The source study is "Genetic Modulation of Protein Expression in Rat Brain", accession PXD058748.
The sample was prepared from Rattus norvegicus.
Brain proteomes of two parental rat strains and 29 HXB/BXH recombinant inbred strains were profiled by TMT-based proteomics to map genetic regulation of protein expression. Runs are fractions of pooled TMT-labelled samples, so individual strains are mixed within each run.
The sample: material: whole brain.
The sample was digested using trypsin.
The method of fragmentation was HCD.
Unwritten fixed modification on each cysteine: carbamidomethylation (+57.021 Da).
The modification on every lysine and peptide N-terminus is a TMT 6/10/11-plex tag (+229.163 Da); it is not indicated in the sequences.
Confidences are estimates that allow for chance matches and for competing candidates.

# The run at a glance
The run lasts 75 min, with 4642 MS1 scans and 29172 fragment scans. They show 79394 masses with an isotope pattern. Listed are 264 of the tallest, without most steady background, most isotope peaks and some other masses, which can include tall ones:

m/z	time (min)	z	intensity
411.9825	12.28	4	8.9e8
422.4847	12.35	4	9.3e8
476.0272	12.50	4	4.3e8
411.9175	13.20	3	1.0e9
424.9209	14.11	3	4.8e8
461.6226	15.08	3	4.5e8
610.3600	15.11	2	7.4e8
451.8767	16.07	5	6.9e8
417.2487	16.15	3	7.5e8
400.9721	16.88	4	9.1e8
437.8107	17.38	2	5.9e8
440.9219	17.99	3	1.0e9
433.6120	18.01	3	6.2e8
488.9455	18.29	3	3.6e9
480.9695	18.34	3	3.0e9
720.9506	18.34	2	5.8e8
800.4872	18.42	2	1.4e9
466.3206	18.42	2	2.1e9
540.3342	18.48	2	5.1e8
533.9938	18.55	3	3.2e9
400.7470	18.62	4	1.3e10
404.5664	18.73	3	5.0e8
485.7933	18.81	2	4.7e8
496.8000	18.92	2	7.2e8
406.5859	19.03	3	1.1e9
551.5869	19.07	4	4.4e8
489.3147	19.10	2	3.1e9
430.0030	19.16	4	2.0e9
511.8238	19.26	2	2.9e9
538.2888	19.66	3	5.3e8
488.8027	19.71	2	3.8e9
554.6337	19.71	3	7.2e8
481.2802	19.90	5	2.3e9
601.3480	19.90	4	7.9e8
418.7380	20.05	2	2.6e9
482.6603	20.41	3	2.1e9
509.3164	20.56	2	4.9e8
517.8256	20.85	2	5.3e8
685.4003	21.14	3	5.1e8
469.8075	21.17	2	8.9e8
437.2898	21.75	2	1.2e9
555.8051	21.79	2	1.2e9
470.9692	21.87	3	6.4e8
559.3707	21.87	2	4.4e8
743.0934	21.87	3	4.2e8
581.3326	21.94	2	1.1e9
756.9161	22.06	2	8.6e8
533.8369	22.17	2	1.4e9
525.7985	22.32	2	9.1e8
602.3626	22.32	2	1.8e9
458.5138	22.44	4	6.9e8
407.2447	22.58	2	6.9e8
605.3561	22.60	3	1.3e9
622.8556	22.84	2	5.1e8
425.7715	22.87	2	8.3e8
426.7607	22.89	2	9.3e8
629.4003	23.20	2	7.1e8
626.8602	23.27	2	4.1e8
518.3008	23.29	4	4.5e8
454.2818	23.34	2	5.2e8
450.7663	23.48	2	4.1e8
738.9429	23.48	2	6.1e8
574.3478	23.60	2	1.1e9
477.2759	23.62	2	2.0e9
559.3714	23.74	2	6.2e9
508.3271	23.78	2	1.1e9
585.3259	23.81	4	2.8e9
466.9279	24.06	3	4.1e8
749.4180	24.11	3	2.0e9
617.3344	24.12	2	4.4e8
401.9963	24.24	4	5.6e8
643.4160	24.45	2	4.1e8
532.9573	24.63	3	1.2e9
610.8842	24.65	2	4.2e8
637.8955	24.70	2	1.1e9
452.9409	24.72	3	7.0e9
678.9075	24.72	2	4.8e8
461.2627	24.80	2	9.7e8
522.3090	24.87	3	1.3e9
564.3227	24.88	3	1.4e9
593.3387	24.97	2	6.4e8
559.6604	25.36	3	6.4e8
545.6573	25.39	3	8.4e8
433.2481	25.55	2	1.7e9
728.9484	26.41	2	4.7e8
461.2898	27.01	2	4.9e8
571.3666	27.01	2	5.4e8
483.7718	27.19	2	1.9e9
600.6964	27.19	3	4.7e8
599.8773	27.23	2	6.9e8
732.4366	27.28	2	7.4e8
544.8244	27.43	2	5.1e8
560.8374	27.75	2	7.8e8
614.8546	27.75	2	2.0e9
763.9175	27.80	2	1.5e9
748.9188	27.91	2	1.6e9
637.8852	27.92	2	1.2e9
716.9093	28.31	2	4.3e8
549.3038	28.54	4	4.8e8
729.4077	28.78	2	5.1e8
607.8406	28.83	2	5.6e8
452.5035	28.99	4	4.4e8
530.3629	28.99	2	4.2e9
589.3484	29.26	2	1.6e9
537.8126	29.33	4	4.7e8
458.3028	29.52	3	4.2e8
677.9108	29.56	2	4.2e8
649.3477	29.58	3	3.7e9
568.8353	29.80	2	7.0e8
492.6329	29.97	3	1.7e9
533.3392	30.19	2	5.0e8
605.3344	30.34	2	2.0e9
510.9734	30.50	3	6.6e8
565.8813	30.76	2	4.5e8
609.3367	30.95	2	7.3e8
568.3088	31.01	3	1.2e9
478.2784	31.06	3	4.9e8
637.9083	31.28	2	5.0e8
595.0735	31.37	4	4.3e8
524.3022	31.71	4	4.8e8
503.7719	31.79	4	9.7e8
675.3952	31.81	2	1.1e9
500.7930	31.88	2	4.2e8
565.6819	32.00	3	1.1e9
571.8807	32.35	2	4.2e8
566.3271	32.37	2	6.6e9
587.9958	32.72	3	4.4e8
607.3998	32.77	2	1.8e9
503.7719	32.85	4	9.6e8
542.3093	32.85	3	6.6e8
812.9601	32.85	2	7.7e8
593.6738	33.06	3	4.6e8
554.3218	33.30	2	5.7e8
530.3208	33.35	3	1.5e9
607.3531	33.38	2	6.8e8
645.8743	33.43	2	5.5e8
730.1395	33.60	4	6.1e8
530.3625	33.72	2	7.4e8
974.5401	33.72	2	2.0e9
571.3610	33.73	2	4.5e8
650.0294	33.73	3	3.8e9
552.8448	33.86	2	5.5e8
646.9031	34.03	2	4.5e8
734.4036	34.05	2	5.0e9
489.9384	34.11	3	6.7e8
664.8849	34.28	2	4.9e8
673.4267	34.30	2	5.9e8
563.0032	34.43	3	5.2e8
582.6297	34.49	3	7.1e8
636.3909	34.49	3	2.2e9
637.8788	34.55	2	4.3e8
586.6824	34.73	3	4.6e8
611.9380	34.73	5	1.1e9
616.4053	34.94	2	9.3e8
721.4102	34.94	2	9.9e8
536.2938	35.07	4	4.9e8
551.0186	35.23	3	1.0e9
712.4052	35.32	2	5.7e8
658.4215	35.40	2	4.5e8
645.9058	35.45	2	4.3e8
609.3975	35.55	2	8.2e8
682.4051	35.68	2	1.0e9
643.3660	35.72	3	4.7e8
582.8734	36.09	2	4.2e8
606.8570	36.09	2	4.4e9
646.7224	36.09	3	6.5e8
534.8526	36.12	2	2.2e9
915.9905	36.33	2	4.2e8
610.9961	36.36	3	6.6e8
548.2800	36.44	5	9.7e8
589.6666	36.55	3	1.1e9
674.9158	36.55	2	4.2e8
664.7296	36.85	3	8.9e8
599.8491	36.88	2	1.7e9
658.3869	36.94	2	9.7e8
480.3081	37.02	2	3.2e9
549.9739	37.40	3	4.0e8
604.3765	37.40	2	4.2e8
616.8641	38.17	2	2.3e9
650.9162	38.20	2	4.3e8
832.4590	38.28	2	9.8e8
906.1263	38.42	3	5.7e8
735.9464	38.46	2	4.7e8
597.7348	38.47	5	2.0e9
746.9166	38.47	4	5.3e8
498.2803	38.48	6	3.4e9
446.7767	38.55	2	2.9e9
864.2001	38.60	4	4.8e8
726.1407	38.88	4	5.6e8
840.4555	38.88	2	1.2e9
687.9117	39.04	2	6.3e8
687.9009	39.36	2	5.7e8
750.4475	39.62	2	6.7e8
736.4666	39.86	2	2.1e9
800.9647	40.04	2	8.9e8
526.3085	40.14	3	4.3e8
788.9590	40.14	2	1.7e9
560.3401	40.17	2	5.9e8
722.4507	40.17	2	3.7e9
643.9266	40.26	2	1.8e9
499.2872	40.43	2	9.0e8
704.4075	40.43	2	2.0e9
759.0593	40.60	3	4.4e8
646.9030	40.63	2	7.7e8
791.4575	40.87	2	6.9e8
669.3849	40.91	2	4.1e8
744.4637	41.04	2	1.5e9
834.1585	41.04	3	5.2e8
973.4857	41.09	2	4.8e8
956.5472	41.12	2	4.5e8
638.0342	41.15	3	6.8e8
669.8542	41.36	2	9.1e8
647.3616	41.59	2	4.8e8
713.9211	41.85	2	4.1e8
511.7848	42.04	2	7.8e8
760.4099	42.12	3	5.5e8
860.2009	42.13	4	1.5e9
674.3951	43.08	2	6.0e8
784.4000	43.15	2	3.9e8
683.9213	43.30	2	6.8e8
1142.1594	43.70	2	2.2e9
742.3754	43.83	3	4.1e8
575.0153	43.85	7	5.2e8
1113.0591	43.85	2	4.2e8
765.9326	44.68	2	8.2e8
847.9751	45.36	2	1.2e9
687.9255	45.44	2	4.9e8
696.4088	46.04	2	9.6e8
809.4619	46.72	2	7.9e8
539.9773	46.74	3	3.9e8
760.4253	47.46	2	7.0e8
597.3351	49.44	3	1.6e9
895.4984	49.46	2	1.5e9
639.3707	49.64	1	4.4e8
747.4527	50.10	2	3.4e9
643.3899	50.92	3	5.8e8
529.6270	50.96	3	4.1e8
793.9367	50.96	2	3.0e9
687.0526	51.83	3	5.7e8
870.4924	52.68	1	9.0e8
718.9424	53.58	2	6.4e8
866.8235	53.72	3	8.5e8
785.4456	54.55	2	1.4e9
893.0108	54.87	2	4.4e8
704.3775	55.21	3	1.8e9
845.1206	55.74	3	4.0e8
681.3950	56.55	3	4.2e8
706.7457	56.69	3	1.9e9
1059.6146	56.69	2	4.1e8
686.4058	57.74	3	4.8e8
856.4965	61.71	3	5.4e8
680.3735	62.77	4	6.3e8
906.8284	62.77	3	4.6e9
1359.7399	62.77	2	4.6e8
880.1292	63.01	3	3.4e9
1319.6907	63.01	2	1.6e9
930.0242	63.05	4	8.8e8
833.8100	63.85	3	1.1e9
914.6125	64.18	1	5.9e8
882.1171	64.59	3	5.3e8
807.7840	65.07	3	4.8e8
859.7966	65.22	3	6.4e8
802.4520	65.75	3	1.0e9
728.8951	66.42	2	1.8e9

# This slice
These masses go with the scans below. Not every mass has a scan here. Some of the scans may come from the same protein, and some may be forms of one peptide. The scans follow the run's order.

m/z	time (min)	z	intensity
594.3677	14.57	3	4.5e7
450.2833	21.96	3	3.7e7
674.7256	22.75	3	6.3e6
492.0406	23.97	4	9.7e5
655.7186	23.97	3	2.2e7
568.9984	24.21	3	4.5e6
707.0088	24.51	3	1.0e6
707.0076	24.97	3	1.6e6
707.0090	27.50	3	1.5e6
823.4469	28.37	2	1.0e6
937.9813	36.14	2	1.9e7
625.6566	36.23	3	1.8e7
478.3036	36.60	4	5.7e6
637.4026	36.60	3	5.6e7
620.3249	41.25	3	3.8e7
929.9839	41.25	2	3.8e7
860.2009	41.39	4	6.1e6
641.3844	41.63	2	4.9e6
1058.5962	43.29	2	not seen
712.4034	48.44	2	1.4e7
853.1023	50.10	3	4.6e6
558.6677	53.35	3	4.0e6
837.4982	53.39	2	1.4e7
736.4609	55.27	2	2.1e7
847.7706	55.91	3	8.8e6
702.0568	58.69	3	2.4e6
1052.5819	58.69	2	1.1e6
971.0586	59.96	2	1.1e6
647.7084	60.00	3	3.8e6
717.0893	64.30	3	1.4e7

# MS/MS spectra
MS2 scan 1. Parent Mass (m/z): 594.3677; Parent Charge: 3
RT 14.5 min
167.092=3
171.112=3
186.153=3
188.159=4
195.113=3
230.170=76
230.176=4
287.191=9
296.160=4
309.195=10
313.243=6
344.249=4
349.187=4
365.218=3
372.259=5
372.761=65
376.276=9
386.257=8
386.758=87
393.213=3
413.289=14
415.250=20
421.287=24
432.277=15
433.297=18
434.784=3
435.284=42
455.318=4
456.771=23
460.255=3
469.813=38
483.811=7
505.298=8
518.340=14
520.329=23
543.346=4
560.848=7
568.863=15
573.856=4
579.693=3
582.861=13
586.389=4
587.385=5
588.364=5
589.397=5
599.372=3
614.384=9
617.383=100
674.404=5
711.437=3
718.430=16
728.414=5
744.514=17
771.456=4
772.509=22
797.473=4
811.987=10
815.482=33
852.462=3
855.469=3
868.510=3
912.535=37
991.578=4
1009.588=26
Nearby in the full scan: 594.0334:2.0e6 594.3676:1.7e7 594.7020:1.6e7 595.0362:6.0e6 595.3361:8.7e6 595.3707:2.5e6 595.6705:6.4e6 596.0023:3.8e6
First choice: GQKPPPTPSGK (0.99)
Source protein: FERM, ARHGEF and pleckstrin domain-containing protein 1 (Farp1, F1LYQ8)
Assigned peaks: 376.28 = y(1), 433.30 = y(2), 520.33 = y(3), 617.38 = y(4), 309.20 = y(4)^2+, 718.43 = y(5), 815.48 = y(6), 912.54 = y(7), 456.77 = y(7)^2+, 1009.59 = y(8), 505.30 = y(8)^2+, 287.19 = b(1), 415.25 = b(2), 772.51 = b(3), 386.76 = b(3)^2+, 435.28 = b(4)^2+, 483.81 = b(5)^2+, 582.86 = b(7)^2+, 599.37 = y(4)-H2O, 797.47 = y(6)-H2O, 991.58 = y(8)-H2O, 573.86 = b(7)-H2O^2+, 744.51 = a(3), 588.36 = precursor-H2O^3+, 195.11 = int. PP, 296.16 = int. PPT, 393.21 = int. PPPT, 455.32 = int. KP, 230.17 = intact tag

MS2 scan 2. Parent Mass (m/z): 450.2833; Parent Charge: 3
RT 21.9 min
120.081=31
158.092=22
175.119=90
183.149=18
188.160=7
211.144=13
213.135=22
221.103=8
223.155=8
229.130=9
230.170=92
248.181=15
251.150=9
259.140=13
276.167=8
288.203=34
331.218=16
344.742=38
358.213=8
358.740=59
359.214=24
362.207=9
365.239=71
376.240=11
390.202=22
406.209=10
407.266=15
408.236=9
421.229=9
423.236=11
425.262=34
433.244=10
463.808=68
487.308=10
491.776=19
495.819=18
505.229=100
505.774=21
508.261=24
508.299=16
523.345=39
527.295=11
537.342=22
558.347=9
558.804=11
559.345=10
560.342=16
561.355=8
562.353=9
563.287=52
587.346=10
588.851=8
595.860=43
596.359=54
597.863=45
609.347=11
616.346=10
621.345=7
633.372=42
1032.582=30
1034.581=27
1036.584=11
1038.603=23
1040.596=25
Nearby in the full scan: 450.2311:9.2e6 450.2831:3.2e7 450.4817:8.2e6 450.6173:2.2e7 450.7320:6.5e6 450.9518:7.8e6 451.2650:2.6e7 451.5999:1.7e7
First choice: EKPLFTR (0.99)
Source protein: Membrane associated guanylate kinase, WW and PDZ domain containing 2 (Magi2, A0A8I6AQ06)
Assigned peaks: 175.12 = y(1), 276.17 = y(2), 423.24 = y(3), 633.37 = y(5), 495.82 = y(6)^2+, 359.21 = b(1), 358.74 = b(2)^2+, 407.27 = b(3)^2+, 463.81 = b(4)^2+, 537.34 = b(5)^2+, 158.09 = y(1)-NH3, 259.14 = y(2)-NH3, 406.21 = y(3)-NH3, 616.35 = y(5)-NH3, 487.31 = y(6)-NH3^2+, 331.22 = a(1), 358.21 = int. PLF, 362.21 = int. LFT, 120.08 = immonium F, 230.17 = intact tag

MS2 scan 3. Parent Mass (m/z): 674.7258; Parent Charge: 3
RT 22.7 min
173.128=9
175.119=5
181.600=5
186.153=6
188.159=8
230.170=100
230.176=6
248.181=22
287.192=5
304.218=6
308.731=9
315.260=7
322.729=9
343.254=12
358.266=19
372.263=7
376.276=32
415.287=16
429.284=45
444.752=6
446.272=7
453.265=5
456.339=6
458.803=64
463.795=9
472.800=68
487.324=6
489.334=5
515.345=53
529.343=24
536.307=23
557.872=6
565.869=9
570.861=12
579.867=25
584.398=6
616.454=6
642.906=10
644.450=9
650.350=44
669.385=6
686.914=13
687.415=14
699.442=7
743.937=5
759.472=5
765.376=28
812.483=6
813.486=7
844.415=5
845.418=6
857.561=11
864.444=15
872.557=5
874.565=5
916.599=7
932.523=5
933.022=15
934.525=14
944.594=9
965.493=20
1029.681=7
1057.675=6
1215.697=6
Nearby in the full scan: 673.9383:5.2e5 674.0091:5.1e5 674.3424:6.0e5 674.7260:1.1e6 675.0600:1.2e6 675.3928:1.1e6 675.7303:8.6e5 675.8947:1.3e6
First choice: GKVNSITVDNCK (0.99)
Source protein: Adenylyl cyclase-associated protein 2 (Cap2, P52481)
Assigned peaks: 376.28 = y(1), 536.31 = y(2), 650.35 = y(3), 765.38 = y(4), 864.44 = y(5), 965.49 = y(6), 287.19 = b(1), 644.45 = b(2), 322.73 = b(2)^2+, 372.26 = b(3)^2+, 857.56 = b(4), 429.28 = b(4)^2+, 944.59 = b(5), 472.80 = b(5)^2+, 1057.68 = b(6), 529.34 = b(6)^2+, 579.87 = b(7)^2+, 686.91 = b(9)^2+, 743.94 = b(10)^2+, 358.27 = y(1)-H2O, 463.80 = b(5)-H2O^2+, 570.86 = b(7)-H2O^2+, 616.45 = a(2), 916.60 = a(5), 1029.68 = a(6), 230.17 = intact tag, 687.42 = b(9)^2+ 13C

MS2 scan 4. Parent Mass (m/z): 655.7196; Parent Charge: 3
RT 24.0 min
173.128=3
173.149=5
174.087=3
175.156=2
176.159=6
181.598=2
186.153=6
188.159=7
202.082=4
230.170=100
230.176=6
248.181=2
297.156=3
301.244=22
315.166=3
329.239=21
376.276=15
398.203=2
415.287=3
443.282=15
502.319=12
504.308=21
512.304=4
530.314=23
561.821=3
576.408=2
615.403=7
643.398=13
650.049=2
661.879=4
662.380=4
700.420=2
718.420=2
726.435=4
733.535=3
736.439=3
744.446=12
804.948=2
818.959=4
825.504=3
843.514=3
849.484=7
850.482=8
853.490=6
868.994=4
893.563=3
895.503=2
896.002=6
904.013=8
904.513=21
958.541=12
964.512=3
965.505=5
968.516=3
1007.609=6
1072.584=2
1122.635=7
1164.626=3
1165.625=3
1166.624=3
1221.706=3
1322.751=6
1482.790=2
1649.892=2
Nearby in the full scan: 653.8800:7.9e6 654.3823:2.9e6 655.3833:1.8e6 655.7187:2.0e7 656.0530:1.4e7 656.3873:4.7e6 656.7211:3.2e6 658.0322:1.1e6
First choice: VNSITVDNCKK (0.99)
Source protein: Adenylyl cyclase-associated protein 2 (Cap2, P52481)
Assigned peaks: 376.28 = y(1), 733.54 = y(2), 893.56 = y(3), 1007.61 = y(4), 504.31 = y(4)^2+, 1122.64 = y(5), 561.82 = y(5)^2+, 1221.71 = y(6), 1322.75 = y(7), 661.88 = y(7)^2+, 718.42 = y(8)^2+, 818.96 = y(10)^2+, 329.24 = b(1), 443.28 = b(2), 530.31 = b(3), 643.40 = b(4), 744.45 = b(5), 843.51 = b(6), 958.54 = b(7), 1072.58 = b(8), 512.30 = b(3)-H2O, 726.44 = b(5)-H2O, 825.50 = b(6)-H2O, 301.24 = a(1), 415.29 = a(2), 502.32 = a(3), 615.40 = a(4), 650.05 = precursor-NH3^3+, 174.09 = int. NS-CO, 202.08 = int. NS, 297.16 = int. NSI-H2O, 315.17 = int. NSI, 230.17 = intact tag, 662.38 = y(7)^2+ 13C

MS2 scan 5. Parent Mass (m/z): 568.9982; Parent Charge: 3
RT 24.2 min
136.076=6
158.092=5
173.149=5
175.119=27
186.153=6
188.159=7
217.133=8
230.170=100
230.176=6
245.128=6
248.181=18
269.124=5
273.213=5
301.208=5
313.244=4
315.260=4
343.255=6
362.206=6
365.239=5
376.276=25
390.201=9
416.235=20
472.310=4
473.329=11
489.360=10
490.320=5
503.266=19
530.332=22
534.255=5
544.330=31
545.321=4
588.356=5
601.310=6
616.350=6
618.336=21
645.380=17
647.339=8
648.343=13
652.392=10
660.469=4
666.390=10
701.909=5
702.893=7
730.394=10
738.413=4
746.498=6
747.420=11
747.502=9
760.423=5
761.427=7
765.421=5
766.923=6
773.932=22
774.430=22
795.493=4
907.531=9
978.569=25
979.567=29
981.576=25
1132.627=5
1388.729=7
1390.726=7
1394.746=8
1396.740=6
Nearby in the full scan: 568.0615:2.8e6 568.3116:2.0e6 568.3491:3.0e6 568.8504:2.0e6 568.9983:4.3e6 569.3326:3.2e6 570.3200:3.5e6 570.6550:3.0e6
First choice: ADSINKPFAQR (0.99)
Source protein: Sphingomyelin phosphodiesterase 4 (Smpd4, A0A8I6B4V4)
Assigned peaks: 175.12 = y(1), 618.34 = y(5), 545.32 = y(7)^2+, 645.38 = y(9)^2+, 702.89 = y(10)^2+, 301.21 = b(1), 416.24 = b(2), 503.27 = b(3), 616.35 = b(4), 730.39 = b(5), 544.33 = b(6)^2+, 666.39 = b(8)^2+, 701.91 = b(9)^2+, 158.09 = y(1)-NH3, 601.31 = y(5)-NH3, 273.21 = a(1), 588.36 = a(4), 230.17 = intact tag

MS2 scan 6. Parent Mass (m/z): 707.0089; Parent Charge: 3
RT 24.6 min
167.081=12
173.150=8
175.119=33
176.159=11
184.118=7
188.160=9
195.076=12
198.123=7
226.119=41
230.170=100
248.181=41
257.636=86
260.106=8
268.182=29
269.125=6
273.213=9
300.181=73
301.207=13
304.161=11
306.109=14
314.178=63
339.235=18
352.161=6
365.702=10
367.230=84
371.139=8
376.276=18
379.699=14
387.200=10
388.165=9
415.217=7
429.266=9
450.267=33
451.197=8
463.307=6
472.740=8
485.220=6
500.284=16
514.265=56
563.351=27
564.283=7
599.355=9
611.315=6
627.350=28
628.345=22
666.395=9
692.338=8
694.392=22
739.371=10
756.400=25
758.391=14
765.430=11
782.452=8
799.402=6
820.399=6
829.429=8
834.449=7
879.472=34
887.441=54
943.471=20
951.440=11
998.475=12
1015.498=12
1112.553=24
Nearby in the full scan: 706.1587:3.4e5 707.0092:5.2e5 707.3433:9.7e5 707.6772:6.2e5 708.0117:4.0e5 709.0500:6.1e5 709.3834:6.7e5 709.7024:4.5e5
First choice: HM(ox)IMANPQMQQLM(ox)ER (0.99)
Source protein: Ubiquilin-4 (Ubqln4, D4A3P1)
Assigned peaks: 175.12 = y(1), 304.16 = y(2), 451.20 = y(3), 564.28 = y(4), 692.34 = y(5), 820.40 = y(6), 951.44 = y(7), 367.23 = b(1), 184.12 = b(1)^2+, 514.27 = b(2), 257.64 = b(2)^2+, 627.35 = b(3), 314.18 = b(3)^2+, 758.39 = b(4), 379.70 = b(4)^2+, 829.43 = b(5), 415.22 = b(5)^2+, 943.47 = b(6), 387.20 = y(3)-CH4SO, 500.28 = y(4)-CH4SO, 628.35 = y(5)-CH4SO, 756.40 = y(6)-CH4SO, 887.44 = y(7)-CH4SO, 1015.50 = y(8)-CH4SO, 1112.55 = y(9)-CH4SO, 450.27 = b(2)-CH4SO, 563.35 = b(3)-CH4SO, 694.39 = b(4)-CH4SO, 765.43 = b(5)-CH4SO, 879.47 = b(6)-CH4SO, 339.24 = a(1), 599.36 = a(3), 388.17 = int. QMQ, 485.22 = int. PQMQ, 230.17 = intact tag

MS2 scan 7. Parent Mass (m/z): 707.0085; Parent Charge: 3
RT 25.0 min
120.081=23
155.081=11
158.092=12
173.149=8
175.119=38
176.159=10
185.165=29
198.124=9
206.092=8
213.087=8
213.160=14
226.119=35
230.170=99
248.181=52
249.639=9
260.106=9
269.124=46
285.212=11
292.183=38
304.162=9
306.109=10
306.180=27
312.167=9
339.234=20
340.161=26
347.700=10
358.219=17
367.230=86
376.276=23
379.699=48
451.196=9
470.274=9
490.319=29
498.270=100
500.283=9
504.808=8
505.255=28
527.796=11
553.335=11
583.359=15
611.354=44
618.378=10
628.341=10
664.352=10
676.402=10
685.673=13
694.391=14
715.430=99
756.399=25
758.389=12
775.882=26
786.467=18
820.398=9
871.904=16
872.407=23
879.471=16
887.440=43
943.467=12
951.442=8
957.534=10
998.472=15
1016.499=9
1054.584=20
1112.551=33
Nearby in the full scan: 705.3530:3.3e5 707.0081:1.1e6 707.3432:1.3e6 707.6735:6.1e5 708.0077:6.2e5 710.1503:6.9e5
The same precursor as scan 6 and at about the same time. A modification may sit on another residue here, which would move the fragments between the two sites. The peaks in common include that scan's b(4), b(4)^2+, b(6), y(1), y(2), y(3), y(6) and y(7).
First choice: HMIM(ox)ANPQMQQLM(ox)ER (0.98)
Source protein: Ubiquilin-4 (Ubqln4, D4A3P1)
Assigned peaks: 175.12 = y(1), 304.16 = y(2), 451.20 = y(3), 820.40 = y(6), 951.44 = y(7), 367.23 = b(1), 498.27 = b(2), 249.64 = b(2)^2+, 611.35 = b(3), 306.18 = b(3)^2+, 758.39 = b(4), 379.70 = b(4)^2+, 943.47 = b(6), 158.09 = y(1)-NH3, 500.28 = y(4)-CH4SO, 628.34 = y(5)-CH4SO, 756.40 = y(6)-CH4SO, 887.44 = y(7)-CH4SO, 1112.55 = y(9)-CH4SO, 694.39 = b(4)-CH4SO, 879.47 = b(6)-CH4SO, 339.23 = a(1), 470.27 = a(2), 583.36 = a(3), 685.67 = precursor-CH4SO^3+, 340.16 = int. NPQ, 230.17 = intact tag

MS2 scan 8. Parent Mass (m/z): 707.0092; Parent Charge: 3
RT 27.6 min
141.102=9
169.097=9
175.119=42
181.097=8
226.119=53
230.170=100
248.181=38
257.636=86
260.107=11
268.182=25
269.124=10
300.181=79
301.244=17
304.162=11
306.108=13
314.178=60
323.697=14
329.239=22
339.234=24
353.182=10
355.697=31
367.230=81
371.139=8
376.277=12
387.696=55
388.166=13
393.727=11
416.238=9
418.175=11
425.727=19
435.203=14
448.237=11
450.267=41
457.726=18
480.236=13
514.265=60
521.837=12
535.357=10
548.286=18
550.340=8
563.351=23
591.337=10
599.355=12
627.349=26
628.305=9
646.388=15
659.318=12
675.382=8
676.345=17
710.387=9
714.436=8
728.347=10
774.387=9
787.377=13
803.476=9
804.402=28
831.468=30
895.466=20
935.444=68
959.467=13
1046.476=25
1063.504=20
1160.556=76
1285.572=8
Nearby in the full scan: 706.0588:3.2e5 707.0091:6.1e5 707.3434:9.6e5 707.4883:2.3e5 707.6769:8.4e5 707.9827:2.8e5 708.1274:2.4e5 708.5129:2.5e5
Same precursor as scan 6, but 3 min later. A modification may sit on another residue here, which would move the fragments between the two sites. The peaks in common include scan 6's b(1), b(2), b(2)^2+, b(3), b(3)^2+, y(1) and y(2).
First choice: HM(ox)IM(ox)ANPQMQQLMER (0.99)
Source protein: Ubiquilin-4 (Ubqln4, D4A3P1)
Assigned peaks: 175.12 = y(1), 304.16 = y(2), 435.20 = y(3), 548.29 = y(4), 676.35 = y(5), 804.40 = y(6), 935.44 = y(7), 1063.50 = y(8), 1160.56 = y(9), 367.23 = b(1), 514.27 = b(2), 257.64 = b(2)^2+, 627.35 = b(3), 314.18 = b(3)^2+, 774.39 = b(4), 387.70 = b(4)^2+, 959.47 = b(6), 480.24 = b(6)^2+, 418.18 = y(3)-NH3, 659.32 = y(5)-NH3, 787.38 = y(6)-NH3, 1046.48 = y(8)-NH3, 450.27 = b(2)-CH4SO, 563.35 = b(3)-CH4SO, 710.39 = b(4)-CH4SO, 895.47 = b(6)-CH4SO, 339.23 = a(1), 599.36 = a(3), 226.12 = int. PQ, 260.11 = int. QM, 388.17 = int. QMQ, 230.17 = intact tag

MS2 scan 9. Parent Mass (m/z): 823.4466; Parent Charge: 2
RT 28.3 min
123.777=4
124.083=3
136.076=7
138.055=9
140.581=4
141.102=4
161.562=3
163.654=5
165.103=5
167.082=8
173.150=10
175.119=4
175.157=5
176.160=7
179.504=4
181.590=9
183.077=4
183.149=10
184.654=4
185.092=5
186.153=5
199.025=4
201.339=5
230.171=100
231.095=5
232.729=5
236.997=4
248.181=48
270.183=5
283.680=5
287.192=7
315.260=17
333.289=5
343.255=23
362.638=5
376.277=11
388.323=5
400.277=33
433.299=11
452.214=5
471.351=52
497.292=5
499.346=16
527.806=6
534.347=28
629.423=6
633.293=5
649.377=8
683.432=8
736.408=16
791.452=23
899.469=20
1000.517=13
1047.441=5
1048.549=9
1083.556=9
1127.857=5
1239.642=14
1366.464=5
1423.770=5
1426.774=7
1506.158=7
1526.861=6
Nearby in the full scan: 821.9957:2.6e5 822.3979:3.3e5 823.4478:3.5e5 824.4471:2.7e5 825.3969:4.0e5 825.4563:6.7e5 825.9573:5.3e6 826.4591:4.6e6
First choice: LGVM(ox)TYSDTGK (0.99)
Source protein: ATP-dependent zinc metalloprotease YME1L1 (Yme1l1, Q925S8)
Assigned peaks: 376.28 = y(1), 433.30 = y(2), 534.35 = y(3), 649.38 = y(4), 736.41 = y(5), 899.47 = y(6), 1000.52 = y(7), 343.26 = b(1), 400.28 = b(2), 499.35 = b(3), 1083.56 = y(8)-CH4SO, 1239.64 = y(10)-CH4SO, 683.43 = b(5)-CH4SO, 1048.55 = b(8)-CH4SO, 315.26 = a(1), 471.35 = a(3), 791.45 = precursor-CH4SO^2+, 136.08 = immonium Y, 230.17 = intact tag

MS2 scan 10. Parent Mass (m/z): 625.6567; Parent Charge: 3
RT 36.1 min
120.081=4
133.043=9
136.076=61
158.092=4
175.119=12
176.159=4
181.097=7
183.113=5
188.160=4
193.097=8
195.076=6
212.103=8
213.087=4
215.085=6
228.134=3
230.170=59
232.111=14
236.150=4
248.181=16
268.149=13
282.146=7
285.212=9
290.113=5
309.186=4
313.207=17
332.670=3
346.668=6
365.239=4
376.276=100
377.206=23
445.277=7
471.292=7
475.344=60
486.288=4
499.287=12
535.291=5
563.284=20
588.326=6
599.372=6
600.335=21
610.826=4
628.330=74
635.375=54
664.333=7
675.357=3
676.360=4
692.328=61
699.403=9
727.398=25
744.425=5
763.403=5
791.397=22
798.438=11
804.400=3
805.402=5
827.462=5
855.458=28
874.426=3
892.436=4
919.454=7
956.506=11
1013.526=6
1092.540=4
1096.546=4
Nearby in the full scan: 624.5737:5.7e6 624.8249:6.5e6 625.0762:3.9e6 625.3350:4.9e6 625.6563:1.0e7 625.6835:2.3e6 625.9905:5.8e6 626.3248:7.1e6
First choice: M(ox)WEVQTGYCVK (0.99)
Source protein: Platelet-activating factor acetylhydrolase IB subunit alpha (Pafah1b1, P63004)
Assigned peaks: 376.28 = y(1), 475.34 = y(2), 635.38 = y(3), 798.44 = y(4), 855.46 = y(5), 956.51 = y(6), 377.21 = b(1), 563.28 = b(2), 692.33 = b(3), 791.40 = b(4), 919.45 = b(5), 499.29 = b(2)-CH4SO, 628.33 = b(3)-CH4SO, 727.40 = b(4)-CH4SO, 1013.53 = b(7)-CH4SO, 535.29 = a(2), 664.33 = a(3), 763.40 = a(4), 228.13 = int. VQ, 133.04 = immonium C(cam), 136.08 = immonium Y, 230.17 = intact tag

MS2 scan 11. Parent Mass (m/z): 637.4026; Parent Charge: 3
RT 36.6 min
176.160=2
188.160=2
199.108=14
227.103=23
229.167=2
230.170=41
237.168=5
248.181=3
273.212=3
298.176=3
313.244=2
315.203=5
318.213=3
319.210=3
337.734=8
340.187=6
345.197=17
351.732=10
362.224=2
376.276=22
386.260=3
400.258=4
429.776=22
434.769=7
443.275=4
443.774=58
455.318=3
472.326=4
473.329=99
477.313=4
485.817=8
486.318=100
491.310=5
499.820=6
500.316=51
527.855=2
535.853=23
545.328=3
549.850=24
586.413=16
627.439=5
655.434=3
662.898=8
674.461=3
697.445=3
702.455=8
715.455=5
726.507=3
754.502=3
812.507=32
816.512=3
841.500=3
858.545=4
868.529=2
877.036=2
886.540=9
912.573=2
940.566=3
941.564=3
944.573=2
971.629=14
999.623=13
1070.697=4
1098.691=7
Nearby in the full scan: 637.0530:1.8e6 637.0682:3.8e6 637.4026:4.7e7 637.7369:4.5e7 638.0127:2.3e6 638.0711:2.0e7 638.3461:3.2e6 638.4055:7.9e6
First choice: DKPSLVPELPK (0.99)
Source protein: Chondroitin sulfate proteoglycan 5 (Cspg5, Q9ERQ6)
Assigned peaks: 376.28 = y(1), 473.33 = y(2), 237.17 = y(2)^2+, 586.41 = y(3), 715.46 = y(4), 812.51 = y(5), 345.20 = b(1), 702.46 = b(2), 351.73 = b(2)^2+, 400.26 = b(3)^2+, 886.54 = b(4), 443.77 = b(4)^2+, 999.62 = b(5), 500.32 = b(5)^2+, 1098.69 = b(6), 549.85 = b(6)^2+, 662.90 = b(8)^2+, 455.32 = y(2)-H2O, 697.45 = y(4)-H2O, 868.53 = b(4)-H2O, 434.77 = b(4)-H2O^2+, 491.31 = b(5)-H2O^2+, 674.46 = a(2), 858.55 = a(4), 971.63 = a(5), 1070.70 = a(6), 199.11 = int. PE-CO, 227.10 = int. PE, 298.18 = int. PSL, 340.19 = int. PEL, 655.43 = int. KPSL, 230.17 = intact tag

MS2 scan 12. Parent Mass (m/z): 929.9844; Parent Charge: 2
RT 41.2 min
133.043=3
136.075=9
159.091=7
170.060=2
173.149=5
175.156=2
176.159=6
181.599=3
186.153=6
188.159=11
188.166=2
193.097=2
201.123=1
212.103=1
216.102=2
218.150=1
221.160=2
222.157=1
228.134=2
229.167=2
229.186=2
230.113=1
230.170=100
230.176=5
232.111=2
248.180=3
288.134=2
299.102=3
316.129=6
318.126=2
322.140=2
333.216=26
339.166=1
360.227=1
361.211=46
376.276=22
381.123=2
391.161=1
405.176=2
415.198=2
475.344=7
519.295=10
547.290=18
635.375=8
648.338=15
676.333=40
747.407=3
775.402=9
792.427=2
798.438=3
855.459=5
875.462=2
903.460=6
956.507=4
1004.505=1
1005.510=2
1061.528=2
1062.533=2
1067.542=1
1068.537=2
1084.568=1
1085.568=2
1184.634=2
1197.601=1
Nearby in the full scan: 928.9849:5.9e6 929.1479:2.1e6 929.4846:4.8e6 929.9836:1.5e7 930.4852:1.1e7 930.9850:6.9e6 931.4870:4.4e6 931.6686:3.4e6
Against scan 10, the neutral mass is about 15.99 Da lighter. The peaks in common include scan 10's y(1), y(2), y(3), y(4), y(5) and y(6). Shifted by that mass: scan 10's b(1) to 361.21, b(2) to 547.29, b(3) to 676.33, b(4) to 775.40, b(5) to 903.46.
First choice: MWEVQTGYCVK (0.99)
Source protein: Platelet-activating factor acetylhydrolase IB subunit alpha (Pafah1b1, P63004)
Assigned peaks: 376.28 = y(1), 475.34 = y(2), 635.38 = y(3), 798.44 = y(4), 855.46 = y(5), 956.51 = y(6), 1084.57 = y(7), 361.21 = b(1), 547.29 = b(2), 676.33 = b(3), 775.40 = b(4), 903.46 = b(5), 1004.51 = b(6), 1061.53 = b(7), 1067.54 = y(7)-NH3, 333.22 = a(1), 519.30 = a(2), 648.34 = a(3), 747.41 = a(4), 875.46 = a(5), 212.10 = int. QT-H2O, 228.13 = int. VQ, 230.11 = int. QT, 288.13 = int. WE-CO, 316.13 = int. WE, 322.14 = int. TGY, 381.12 = int. GYC, 415.20 = int. WEV, 133.04 = immonium C(cam), 136.08 = immonium Y, 159.09 = immonium W, 230.17 = intact tag, 1068.54 = y(7)-NH3 13C

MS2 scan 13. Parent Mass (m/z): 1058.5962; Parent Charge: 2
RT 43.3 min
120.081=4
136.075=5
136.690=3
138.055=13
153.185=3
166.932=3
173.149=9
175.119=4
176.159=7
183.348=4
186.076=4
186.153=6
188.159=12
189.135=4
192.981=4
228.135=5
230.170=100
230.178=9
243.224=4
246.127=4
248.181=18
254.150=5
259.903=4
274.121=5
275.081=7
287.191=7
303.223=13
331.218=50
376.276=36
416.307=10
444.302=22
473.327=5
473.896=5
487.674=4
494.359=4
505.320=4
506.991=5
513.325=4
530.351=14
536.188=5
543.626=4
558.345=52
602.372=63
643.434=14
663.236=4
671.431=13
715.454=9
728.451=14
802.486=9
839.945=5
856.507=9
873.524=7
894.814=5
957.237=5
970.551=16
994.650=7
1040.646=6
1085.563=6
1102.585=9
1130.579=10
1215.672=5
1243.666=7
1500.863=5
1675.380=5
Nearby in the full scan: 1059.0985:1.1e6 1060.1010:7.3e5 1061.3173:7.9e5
First choice: TLNLGQNCIASLPEK (0.99)
Source protein: Volume-regulated anion channel subunit LRRC8D (Lrrc8d, Q5U308)
Assigned peaks: 376.28 = y(1), 505.32 = y(2), 602.37 = y(3), 715.45 = y(4), 802.49 = y(5), 873.52 = y(6), 331.22 = b(1), 444.30 = b(2), 558.35 = b(3), 671.43 = b(4), 728.45 = b(5), 856.51 = b(6), 970.55 = b(7), 1130.58 = b(8), 1243.67 = b(9), 303.22 = a(1), 416.31 = a(2), 530.35 = a(3), 643.43 = a(4), 1102.59 = a(8), 1215.67 = a(9), 228.14 = int. LN, 246.13 = int. CI-CO, 274.12 = int. CI, 275.08 = int. NC, 230.17 = intact tag

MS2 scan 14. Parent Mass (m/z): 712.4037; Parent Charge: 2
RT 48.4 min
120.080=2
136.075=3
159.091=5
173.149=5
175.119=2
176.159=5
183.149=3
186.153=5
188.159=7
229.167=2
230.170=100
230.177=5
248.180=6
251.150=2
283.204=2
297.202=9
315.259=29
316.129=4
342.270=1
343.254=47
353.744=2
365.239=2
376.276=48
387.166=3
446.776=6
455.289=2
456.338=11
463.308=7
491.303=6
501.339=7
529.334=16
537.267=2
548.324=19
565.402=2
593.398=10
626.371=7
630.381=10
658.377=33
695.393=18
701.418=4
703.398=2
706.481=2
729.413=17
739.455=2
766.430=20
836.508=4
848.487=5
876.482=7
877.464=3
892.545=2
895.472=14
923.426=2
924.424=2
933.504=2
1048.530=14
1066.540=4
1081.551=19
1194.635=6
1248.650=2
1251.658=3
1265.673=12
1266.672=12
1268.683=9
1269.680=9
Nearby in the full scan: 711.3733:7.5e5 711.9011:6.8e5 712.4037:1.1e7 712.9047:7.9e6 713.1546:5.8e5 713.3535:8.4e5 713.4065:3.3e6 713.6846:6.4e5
First choice: LWEAFGDK (0.99)
Source protein: Autophagy-related protein 16-1 (Atg16l1, A0A0G2K9U6)
Assigned peaks: 376.28 = y(1), 491.30 = y(2), 548.32 = y(3), 695.39 = y(4), 766.43 = y(5), 895.47 = y(6), 1081.55 = y(7), 343.25 = b(1), 529.33 = b(2), 658.38 = b(3), 729.41 = b(4), 876.48 = b(5), 933.50 = b(6), 1048.53 = b(7), 877.46 = y(6)-H2O, 315.26 = a(1), 501.34 = a(2), 630.38 = a(3), 701.42 = a(4), 848.49 = a(5), 703.40 = precursor-H2O^2+, 316.13 = int. WE, 387.17 = int. WEA, 120.08 = immonium F, 159.09 = immonium W, 230.17 = intact tag

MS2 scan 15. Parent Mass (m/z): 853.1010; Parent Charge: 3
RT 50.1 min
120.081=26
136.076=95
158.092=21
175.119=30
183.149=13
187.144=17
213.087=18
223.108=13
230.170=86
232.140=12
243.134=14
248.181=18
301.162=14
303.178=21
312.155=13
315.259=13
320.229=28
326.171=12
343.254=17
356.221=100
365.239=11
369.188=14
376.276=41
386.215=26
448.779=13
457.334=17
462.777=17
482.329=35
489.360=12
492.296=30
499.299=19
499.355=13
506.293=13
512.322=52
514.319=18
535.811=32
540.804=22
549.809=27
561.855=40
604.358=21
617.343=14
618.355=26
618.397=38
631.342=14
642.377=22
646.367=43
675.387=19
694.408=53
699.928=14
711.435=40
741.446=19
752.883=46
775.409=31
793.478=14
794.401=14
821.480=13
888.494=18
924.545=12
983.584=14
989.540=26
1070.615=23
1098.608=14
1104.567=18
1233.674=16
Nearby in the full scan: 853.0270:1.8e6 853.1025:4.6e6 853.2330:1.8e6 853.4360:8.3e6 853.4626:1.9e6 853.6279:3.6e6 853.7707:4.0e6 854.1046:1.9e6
First choice: LRPDVNSSYQDTLEFLM(ox)AGR (0.99)
Source protein: FERM, ARHGEF and pleckstrin domain-containing protein 1 (Farp1, F1LYQ8)
Assigned peaks: 175.12 = y(1), 232.14 = y(2), 303.18 = y(3), 343.25 = b(1), 499.36 = b(2), 711.44 = b(4), 356.22 = b(4)^2+, 924.55 = b(6), 462.78 = b(6)^2+, 506.29 = b(7)^2+, 1098.61 = b(8), 549.81 = b(8)^2+, 631.34 = b(9)^2+, 752.88 = b(11)^2+, 158.09 = y(1)-NH3, 386.22 = y(4)-CH4SO, 499.30 = y(5)-CH4SO, 646.37 = y(6)-CH4SO, 775.41 = y(7)-CH4SO, 888.49 = y(8)-CH4SO, 989.54 = y(9)-CH4SO, 1104.57 = y(10)-CH4SO, 482.33 = b(2)-NH3, 694.41 = b(4)-NH3, 793.48 = b(5)-NH3, 540.80 = b(8)-H2O^2+, 794.40 = b(12)-H2O^2+, 315.26 = a(1), 1070.62 = a(8), 213.09 = int. PD, 243.13 = int. LE, 312.16 = int. PDV, 369.19 = int. RPD, 120.08 = immonium F, 136.08 = immonium Y, 230.17 = intact tag

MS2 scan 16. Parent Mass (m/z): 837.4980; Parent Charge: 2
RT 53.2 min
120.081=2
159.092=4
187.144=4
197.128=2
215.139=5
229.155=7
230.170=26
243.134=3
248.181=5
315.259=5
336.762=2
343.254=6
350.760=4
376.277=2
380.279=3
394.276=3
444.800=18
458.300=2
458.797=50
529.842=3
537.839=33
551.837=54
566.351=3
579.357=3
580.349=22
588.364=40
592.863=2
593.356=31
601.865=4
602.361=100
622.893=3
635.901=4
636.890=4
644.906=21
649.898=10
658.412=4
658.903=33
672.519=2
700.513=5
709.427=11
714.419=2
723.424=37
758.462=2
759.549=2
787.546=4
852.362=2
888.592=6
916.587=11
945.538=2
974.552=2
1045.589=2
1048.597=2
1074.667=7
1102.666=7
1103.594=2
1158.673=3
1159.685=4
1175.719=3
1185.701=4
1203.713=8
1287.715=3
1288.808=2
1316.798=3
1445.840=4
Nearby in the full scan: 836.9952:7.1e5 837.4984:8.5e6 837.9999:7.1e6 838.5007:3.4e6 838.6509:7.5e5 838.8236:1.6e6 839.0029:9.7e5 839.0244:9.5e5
First choice: IKSEWTLELP (0.99)
Source protein: Branched-chain-amino-acid aminotransferase, cytosolic (Bcat1, P54690)
Assigned peaks: 229.16 = y(2), 343.25 = b(1), 700.51 = b(2), 787.55 = b(3), 916.59 = b(4), 1102.67 = b(5), 551.84 = b(5)^2+, 1203.71 = b(6), 602.36 = b(6)^2+, 1316.80 = b(7), 658.90 = b(7)^2+, 1445.84 = b(8), 723.42 = b(8)^2+, 1185.70 = b(6)-H2O, 593.36 = b(6)-H2O^2+, 649.90 = b(7)-H2O^2+, 714.42 = b(8)-H2O^2+, 315.26 = a(1), 672.52 = a(2), 759.55 = a(3), 888.59 = a(4), 1074.67 = a(5), 1175.72 = a(6), 1288.81 = a(7), 187.14 = int. TL-CO, 197.13 = int. TL-H2O, 215.14 = int. TL, 243.13 = int. LE, 159.09 = immonium W, 230.17 = intact tag

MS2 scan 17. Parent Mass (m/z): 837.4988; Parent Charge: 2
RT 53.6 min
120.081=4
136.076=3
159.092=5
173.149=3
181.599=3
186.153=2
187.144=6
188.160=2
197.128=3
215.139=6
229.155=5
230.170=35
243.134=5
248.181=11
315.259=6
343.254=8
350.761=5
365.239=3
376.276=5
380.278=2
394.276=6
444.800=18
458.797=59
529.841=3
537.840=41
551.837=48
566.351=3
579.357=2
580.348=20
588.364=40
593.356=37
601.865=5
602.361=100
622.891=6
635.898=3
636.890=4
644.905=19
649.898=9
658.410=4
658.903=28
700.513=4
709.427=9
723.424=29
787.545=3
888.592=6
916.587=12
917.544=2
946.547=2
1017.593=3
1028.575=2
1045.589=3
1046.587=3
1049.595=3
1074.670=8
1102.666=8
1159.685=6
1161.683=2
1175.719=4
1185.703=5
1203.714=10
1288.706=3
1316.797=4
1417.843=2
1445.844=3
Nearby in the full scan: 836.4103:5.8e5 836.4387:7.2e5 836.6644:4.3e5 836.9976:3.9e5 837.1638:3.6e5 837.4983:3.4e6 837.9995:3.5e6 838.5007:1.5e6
Same precursor as scan 16 and at about the same time. Recurring here: that scan's b(5)^2+, b(6), b(6)^2+, b(7), b(7)^2+, b(8), b(8)^2+ and y(2).
First choice: IKSEWTLELP (0.99)
Source protein: Branched-chain-amino-acid aminotransferase, cytosolic (Bcat1, P54690)
Assigned peaks: 229.16 = y(2), 343.25 = b(1), 700.51 = b(2), 787.55 = b(3), 916.59 = b(4), 1102.67 = b(5), 551.84 = b(5)^2+, 1203.71 = b(6), 602.36 = b(6)^2+, 1316.80 = b(7), 658.90 = b(7)^2+, 1445.84 = b(8), 723.42 = b(8)^2+, 1185.70 = b(6)-H2O, 593.36 = b(6)-H2O^2+, 649.90 = b(7)-H2O^2+, 315.26 = a(1), 888.59 = a(4), 1074.67 = a(5), 1175.72 = a(6), 1417.84 = a(8), 187.14 = int. TL-CO, 197.13 = int. TL-H2O, 215.14 = int. TL, 243.13 = int. LE, 159.09 = immonium W, 230.17 = intact tag

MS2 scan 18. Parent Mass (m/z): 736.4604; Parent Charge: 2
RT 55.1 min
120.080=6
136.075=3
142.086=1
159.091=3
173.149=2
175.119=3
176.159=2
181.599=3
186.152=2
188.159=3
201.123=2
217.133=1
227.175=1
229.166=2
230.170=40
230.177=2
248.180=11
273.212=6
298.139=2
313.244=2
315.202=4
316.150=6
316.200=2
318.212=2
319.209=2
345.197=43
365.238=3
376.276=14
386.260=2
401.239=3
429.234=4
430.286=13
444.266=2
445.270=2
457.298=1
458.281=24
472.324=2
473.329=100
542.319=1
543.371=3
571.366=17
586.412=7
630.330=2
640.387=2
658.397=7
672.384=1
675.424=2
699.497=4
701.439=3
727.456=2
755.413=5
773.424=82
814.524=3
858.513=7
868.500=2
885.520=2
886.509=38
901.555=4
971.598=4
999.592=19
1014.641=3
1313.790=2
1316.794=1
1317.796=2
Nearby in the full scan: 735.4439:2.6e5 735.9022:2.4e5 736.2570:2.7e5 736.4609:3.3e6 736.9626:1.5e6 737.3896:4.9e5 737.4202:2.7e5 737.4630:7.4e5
First choice: ILSDDIIPK (0.65) or ILSDDIPIK (0.10)
Assigned peaks (best match): 376.28 = y(1), 473.33 = y(2), 586.41 = y(3), 699.50 = y(4), 814.52 = y(5), 543.37 = b(3), 658.40 = b(4), 773.42 = b(5), 886.51 = b(6), 999.59 = b(7), 640.39 = b(4)-H2O, 755.41 = b(5)-H2O, 868.50 = b(6)-H2O, 858.51 = a(6), 971.60 = a(7), 727.46 = precursor-H2O^2+, 201.12 = int. LS, 227.18 = int. II, 298.14 = int. LSD-H2O, 316.15 = int. LSD, 230.17 = intact tag

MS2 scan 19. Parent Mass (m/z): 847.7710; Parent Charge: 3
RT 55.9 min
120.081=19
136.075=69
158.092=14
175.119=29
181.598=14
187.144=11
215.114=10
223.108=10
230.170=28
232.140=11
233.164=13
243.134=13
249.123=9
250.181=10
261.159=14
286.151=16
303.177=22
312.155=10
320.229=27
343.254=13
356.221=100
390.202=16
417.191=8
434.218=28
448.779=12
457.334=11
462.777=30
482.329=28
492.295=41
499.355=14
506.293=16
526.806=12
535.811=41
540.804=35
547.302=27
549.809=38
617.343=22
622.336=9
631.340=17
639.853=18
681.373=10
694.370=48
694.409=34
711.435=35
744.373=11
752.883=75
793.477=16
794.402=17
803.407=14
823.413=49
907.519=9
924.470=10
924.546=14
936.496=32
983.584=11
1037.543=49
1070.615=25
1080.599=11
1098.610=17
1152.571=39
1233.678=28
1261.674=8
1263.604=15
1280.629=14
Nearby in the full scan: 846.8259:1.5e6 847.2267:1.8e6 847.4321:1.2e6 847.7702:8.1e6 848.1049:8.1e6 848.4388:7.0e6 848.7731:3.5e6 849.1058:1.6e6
Compared with scan 15, the neutral mass is about 15.99 Da lighter. Recurring here: that scan's b(7)^2+, b(8), b(8)^2+, b(9)^2+, b(11)^2+, y(1), y(2) and y(3).
First choice: LRPDVNSSYQDTLEFLMAGR (0.99)
Source protein: FERM, ARHGEF and pleckstrin domain-containing protein 1 (Farp1, F1LYQ8)
Assigned peaks: 175.12 = y(1), 232.14 = y(2), 303.18 = y(3), 434.22 = y(4), 547.30 = y(5), 694.37 = y(6), 823.41 = y(7), 936.50 = y(8), 1037.54 = y(9), 1152.57 = y(10), 1280.63 = y(11), 343.25 = b(1), 499.36 = b(2), 250.18 = b(2)^2+, 711.44 = b(4), 356.22 = b(4)^2+, 924.55 = b(6), 462.78 = b(6)^2+, 506.29 = b(7)^2+, 1098.61 = b(8), 549.81 = b(8)^2+, 1261.67 = b(9), 631.34 = b(9)^2+, 752.88 = b(11)^2+, 803.41 = b(12)^2+, 924.47 = b(14)^2+, 158.09 = y(1)-NH3, 215.11 = y(2)-NH3, 286.15 = y(3)-NH3, 417.19 = y(4)-NH3, 1263.60 = y(11)-NH3, 482.33 = b(2)-NH3, 694.41 = b(4)-NH3, 793.48 = b(5)-NH3, 907.52 = b(6)-NH3, 1080.60 = b(8)-H2O, 540.80 = b(8)-H2O^2+, 622.34 = b(9)-H2O^2+, 744.37 = b(11)-NH3^2+, 794.40 = b(12)-H2O^2+, 1070.62 = a(8), 1233.68 = a(9), 233.16 = int. FL-CO, 243.13 = int. LE, 261.16 = int. FL, 312.16 = int. PDV, 390.20 = int. LEF, 120.08 = immonium F, 136.08 = immonium Y, 230.17 = intact tag

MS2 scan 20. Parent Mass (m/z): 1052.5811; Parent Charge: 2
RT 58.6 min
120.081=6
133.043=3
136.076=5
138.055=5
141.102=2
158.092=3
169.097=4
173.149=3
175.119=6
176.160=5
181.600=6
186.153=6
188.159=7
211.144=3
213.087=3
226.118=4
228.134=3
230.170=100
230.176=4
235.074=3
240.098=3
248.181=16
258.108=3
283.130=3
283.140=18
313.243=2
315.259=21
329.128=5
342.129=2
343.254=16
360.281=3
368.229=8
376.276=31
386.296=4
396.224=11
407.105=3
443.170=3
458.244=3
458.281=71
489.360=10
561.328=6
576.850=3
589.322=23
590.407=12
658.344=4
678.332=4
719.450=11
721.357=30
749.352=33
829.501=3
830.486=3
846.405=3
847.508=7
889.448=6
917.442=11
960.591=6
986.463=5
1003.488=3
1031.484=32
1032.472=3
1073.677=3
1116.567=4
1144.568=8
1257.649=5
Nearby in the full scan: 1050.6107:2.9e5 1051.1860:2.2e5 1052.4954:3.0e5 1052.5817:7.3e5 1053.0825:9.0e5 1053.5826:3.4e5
First choice: IDMCPANILQETLK (0.99)
Source protein: GTP-binding protein 1 (Gtpbp1, D2XV59)
Assigned peaks: 376.28 = y(1), 489.36 = y(2), 590.41 = y(3), 719.45 = y(4), 847.51 = y(5), 960.59 = y(6), 1073.68 = y(7), 343.25 = b(1), 458.28 = b(2), 589.32 = b(3), 749.35 = b(4), 846.41 = b(5), 917.44 = b(6), 1031.48 = b(7), 1144.57 = b(8), 1257.65 = b(9), 829.50 = y(5)-H2O, 830.49 = y(5)-NH3, 315.26 = a(1), 561.33 = a(3), 721.36 = a(4), 889.45 = a(6), 1003.49 = a(7), 1116.57 = a(8), 141.10 = int. PA-CO, 169.10 = int. PA, 228.13 = int. NI, 240.10 = int. QE-H2O, 258.11 = int. QE, 283.14 = int. PAN, 329.13 = int. CPA, 396.22 = int. PANI, 407.11 = int. DMC, 443.17 = int. CPAN, 133.04 = immonium C(cam), 230.17 = intact tag

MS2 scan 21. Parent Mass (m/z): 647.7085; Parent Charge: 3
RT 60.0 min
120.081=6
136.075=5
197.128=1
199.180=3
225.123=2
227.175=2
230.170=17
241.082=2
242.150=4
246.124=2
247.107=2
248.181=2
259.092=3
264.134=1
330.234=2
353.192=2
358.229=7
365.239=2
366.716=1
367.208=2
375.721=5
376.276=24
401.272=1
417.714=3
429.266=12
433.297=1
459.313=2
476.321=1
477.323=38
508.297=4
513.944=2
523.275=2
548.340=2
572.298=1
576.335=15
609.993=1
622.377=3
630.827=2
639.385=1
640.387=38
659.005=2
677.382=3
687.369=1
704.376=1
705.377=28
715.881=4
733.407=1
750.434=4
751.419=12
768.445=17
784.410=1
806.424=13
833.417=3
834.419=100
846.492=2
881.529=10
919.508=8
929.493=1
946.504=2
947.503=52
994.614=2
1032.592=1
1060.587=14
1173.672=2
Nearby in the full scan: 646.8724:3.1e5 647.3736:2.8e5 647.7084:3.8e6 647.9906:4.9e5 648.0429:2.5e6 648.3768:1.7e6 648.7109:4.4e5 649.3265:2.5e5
First choice: QAFEEIILQYTK (0.99)
Source protein: Autophagy-related protein 16-1 (Atg16l1, A0A0G2K9U6)
Assigned peaks: 376.28 = y(1), 477.32 = y(2), 640.39 = y(3), 768.45 = y(4), 881.53 = y(5), 994.61 = y(6), 358.23 = b(1), 429.27 = b(2), 576.34 = b(3), 705.38 = b(4), 834.42 = b(5), 947.50 = b(6), 1060.59 = b(7), 1173.67 = b(8), 459.31 = y(2)-H2O, 622.38 = y(3)-H2O, 750.43 = y(4)-H2O, 751.42 = y(4)-NH3, 375.72 = y(4)-H2O^2+, 687.37 = b(4)-H2O, 929.49 = b(6)-H2O, 330.23 = a(1), 401.27 = a(2), 548.34 = a(3), 677.38 = a(4), 806.42 = a(5), 919.51 = a(6), 1032.59 = a(7), 199.18 = int. II-CO, 227.18 = int. II, 241.08 = int. EE-H2O, 242.15 = int. LQ, 259.09 = int. EE, 120.08 = immonium F, 136.08 = immonium Y, 230.17 = intact tag

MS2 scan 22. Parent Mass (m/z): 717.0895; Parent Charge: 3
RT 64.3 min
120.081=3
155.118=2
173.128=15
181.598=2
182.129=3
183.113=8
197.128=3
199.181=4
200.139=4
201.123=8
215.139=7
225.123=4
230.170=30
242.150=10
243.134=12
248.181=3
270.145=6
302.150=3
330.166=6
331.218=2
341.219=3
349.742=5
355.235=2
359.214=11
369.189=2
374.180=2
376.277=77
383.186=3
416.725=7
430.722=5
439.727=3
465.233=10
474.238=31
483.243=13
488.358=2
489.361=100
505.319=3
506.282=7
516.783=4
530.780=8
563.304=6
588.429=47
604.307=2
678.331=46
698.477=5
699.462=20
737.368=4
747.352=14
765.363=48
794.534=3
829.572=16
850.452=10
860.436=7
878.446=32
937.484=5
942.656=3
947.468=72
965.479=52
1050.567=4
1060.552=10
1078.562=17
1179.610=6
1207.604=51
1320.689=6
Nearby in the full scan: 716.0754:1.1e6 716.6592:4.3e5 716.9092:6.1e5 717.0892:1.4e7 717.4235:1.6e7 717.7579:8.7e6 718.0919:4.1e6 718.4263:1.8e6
First choice: EFGDSLSLEILQVIK (0.99)
Source protein: Signal recognition particle subunit SRP68 (Srp68, A0A8I6G2B2)
Assigned peaks: 376.28 = y(1), 489.36 = y(2), 588.43 = y(3), 829.57 = y(5), 942.66 = y(6), 359.21 = b(1), 506.28 = b(2), 563.30 = b(3), 678.33 = b(4), 765.36 = b(5), 878.45 = b(6), 965.48 = b(7), 1078.56 = b(8), 1207.60 = b(9), 1320.69 = b(10), 698.48 = y(4)-H2O, 699.46 = y(4)-NH3, 747.35 = b(5)-H2O, 860.44 = b(6)-H2O, 947.47 = b(7)-H2O, 1060.55 = b(8)-H2O, 331.22 = a(1), 737.37 = a(5), 850.45 = a(6), 937.48 = a(7), 1050.57 = a(8), 1179.61 = a(9), 173.13 = int. SL-CO, 183.11 = int. SL-H2O, 201.12 = int. SL, 215.14 = int. LE-CO, 225.12 = int. LE-H2O, 242.15 = int. LQ, 243.13 = int. LE, 330.17 = int. SLE, 341.22 = int. LQV, 355.24 = int. ILQ, 120.08 = immonium F, 230.17 = intact tag

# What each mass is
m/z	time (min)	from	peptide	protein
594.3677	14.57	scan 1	GQKPPPTPSGK	Farp1
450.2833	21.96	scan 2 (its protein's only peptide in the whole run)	EKPLFTR	Magi2 (rests on one peptide)
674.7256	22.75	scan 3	GKVNSITVDNCK	Cap2
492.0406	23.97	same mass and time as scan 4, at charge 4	VNSITVDNCKK	Cap2
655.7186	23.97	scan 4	VNSITVDNCKK	Cap2
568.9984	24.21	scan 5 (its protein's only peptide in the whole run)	ADSINKPFAQR	Smpd4 (rests on one peptide)
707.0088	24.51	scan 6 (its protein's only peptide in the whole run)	HM(ox)IMANPQMQQLM(ox)ER	Ubqln4 (rests on one peptide)
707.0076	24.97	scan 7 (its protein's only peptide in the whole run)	HMIM(ox)ANPQMQQLM(ox)ER	Ubqln4 (rests on one peptide)
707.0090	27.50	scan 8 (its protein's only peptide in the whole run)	HM(ox)IM(ox)ANPQMQQLMER	Ubqln4 (rests on one peptide)
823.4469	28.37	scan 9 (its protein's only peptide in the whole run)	LGVM(ox)TYSDTGK	Yme1l1 (rests on one peptide)
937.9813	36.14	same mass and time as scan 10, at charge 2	M(ox)WEVQTGYCVK	Pafah1b1
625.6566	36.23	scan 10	M(ox)WEVQTGYCVK	Pafah1b1
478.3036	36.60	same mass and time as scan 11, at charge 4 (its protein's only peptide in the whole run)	DKPSLVPELPK	Cspg5 (rests on one peptide)
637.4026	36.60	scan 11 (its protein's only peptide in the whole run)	DKPSLVPELPK	Cspg5 (rests on one peptide)
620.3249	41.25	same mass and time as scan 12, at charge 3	MWEVQTGYCVK	Pafah1b1
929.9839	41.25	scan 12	MWEVQTGYCVK	Pafah1b1
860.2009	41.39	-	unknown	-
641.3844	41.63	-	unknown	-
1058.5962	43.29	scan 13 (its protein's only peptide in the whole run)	TLNLGQNCIASLPEK	Lrrc8d (rests on one peptide)
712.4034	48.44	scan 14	LWEAFGDK	Atg16l1
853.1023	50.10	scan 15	LRPDVNSSYQDTLEFLM(ox)AGR	Farp1
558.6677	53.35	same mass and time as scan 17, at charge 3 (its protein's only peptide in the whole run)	IKSEWTLELP	Bcat1 (rests on one peptide)
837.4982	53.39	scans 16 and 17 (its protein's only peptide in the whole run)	IKSEWTLELP	Bcat1 (rests on one peptide)
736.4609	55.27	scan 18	ILSDDIIPK (uncertain)	-
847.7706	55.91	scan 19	LRPDVNSSYQDTLEFLMAGR	Farp1
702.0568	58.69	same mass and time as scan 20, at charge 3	IDMCPANILQETLK	Gtpbp1
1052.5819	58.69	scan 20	IDMCPANILQETLK	Gtpbp1
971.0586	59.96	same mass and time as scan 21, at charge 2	QAFEEIILQYTK	Atg16l1
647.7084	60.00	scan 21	QAFEEIILQYTK	Atg16l1
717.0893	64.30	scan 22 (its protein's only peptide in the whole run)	EFGDSLSLEILQVIK	Srp68 (rests on one peptide)

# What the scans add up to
- Scans 1, 15 and 19: 2 peptides of FERM, ARHGEF and pleckstrin domain-containing protein 1 (Farp1, F1LYQ8). These scans cover residues 28-38 and 280-299 of its 1049 residues.
- Scans 3 and 4: 2 peptides of Adenylyl cyclase-associated protein 2 (Cap2, P52481). These scans cover residues 368-380 of its 477 residues.
- Scans 14 and 21: 2 peptides of Autophagy-related protein 16-1 (Atg16l1, A0A0G2K9U6). These scans cover residues 30-41 and 364-371 of its 623 residues.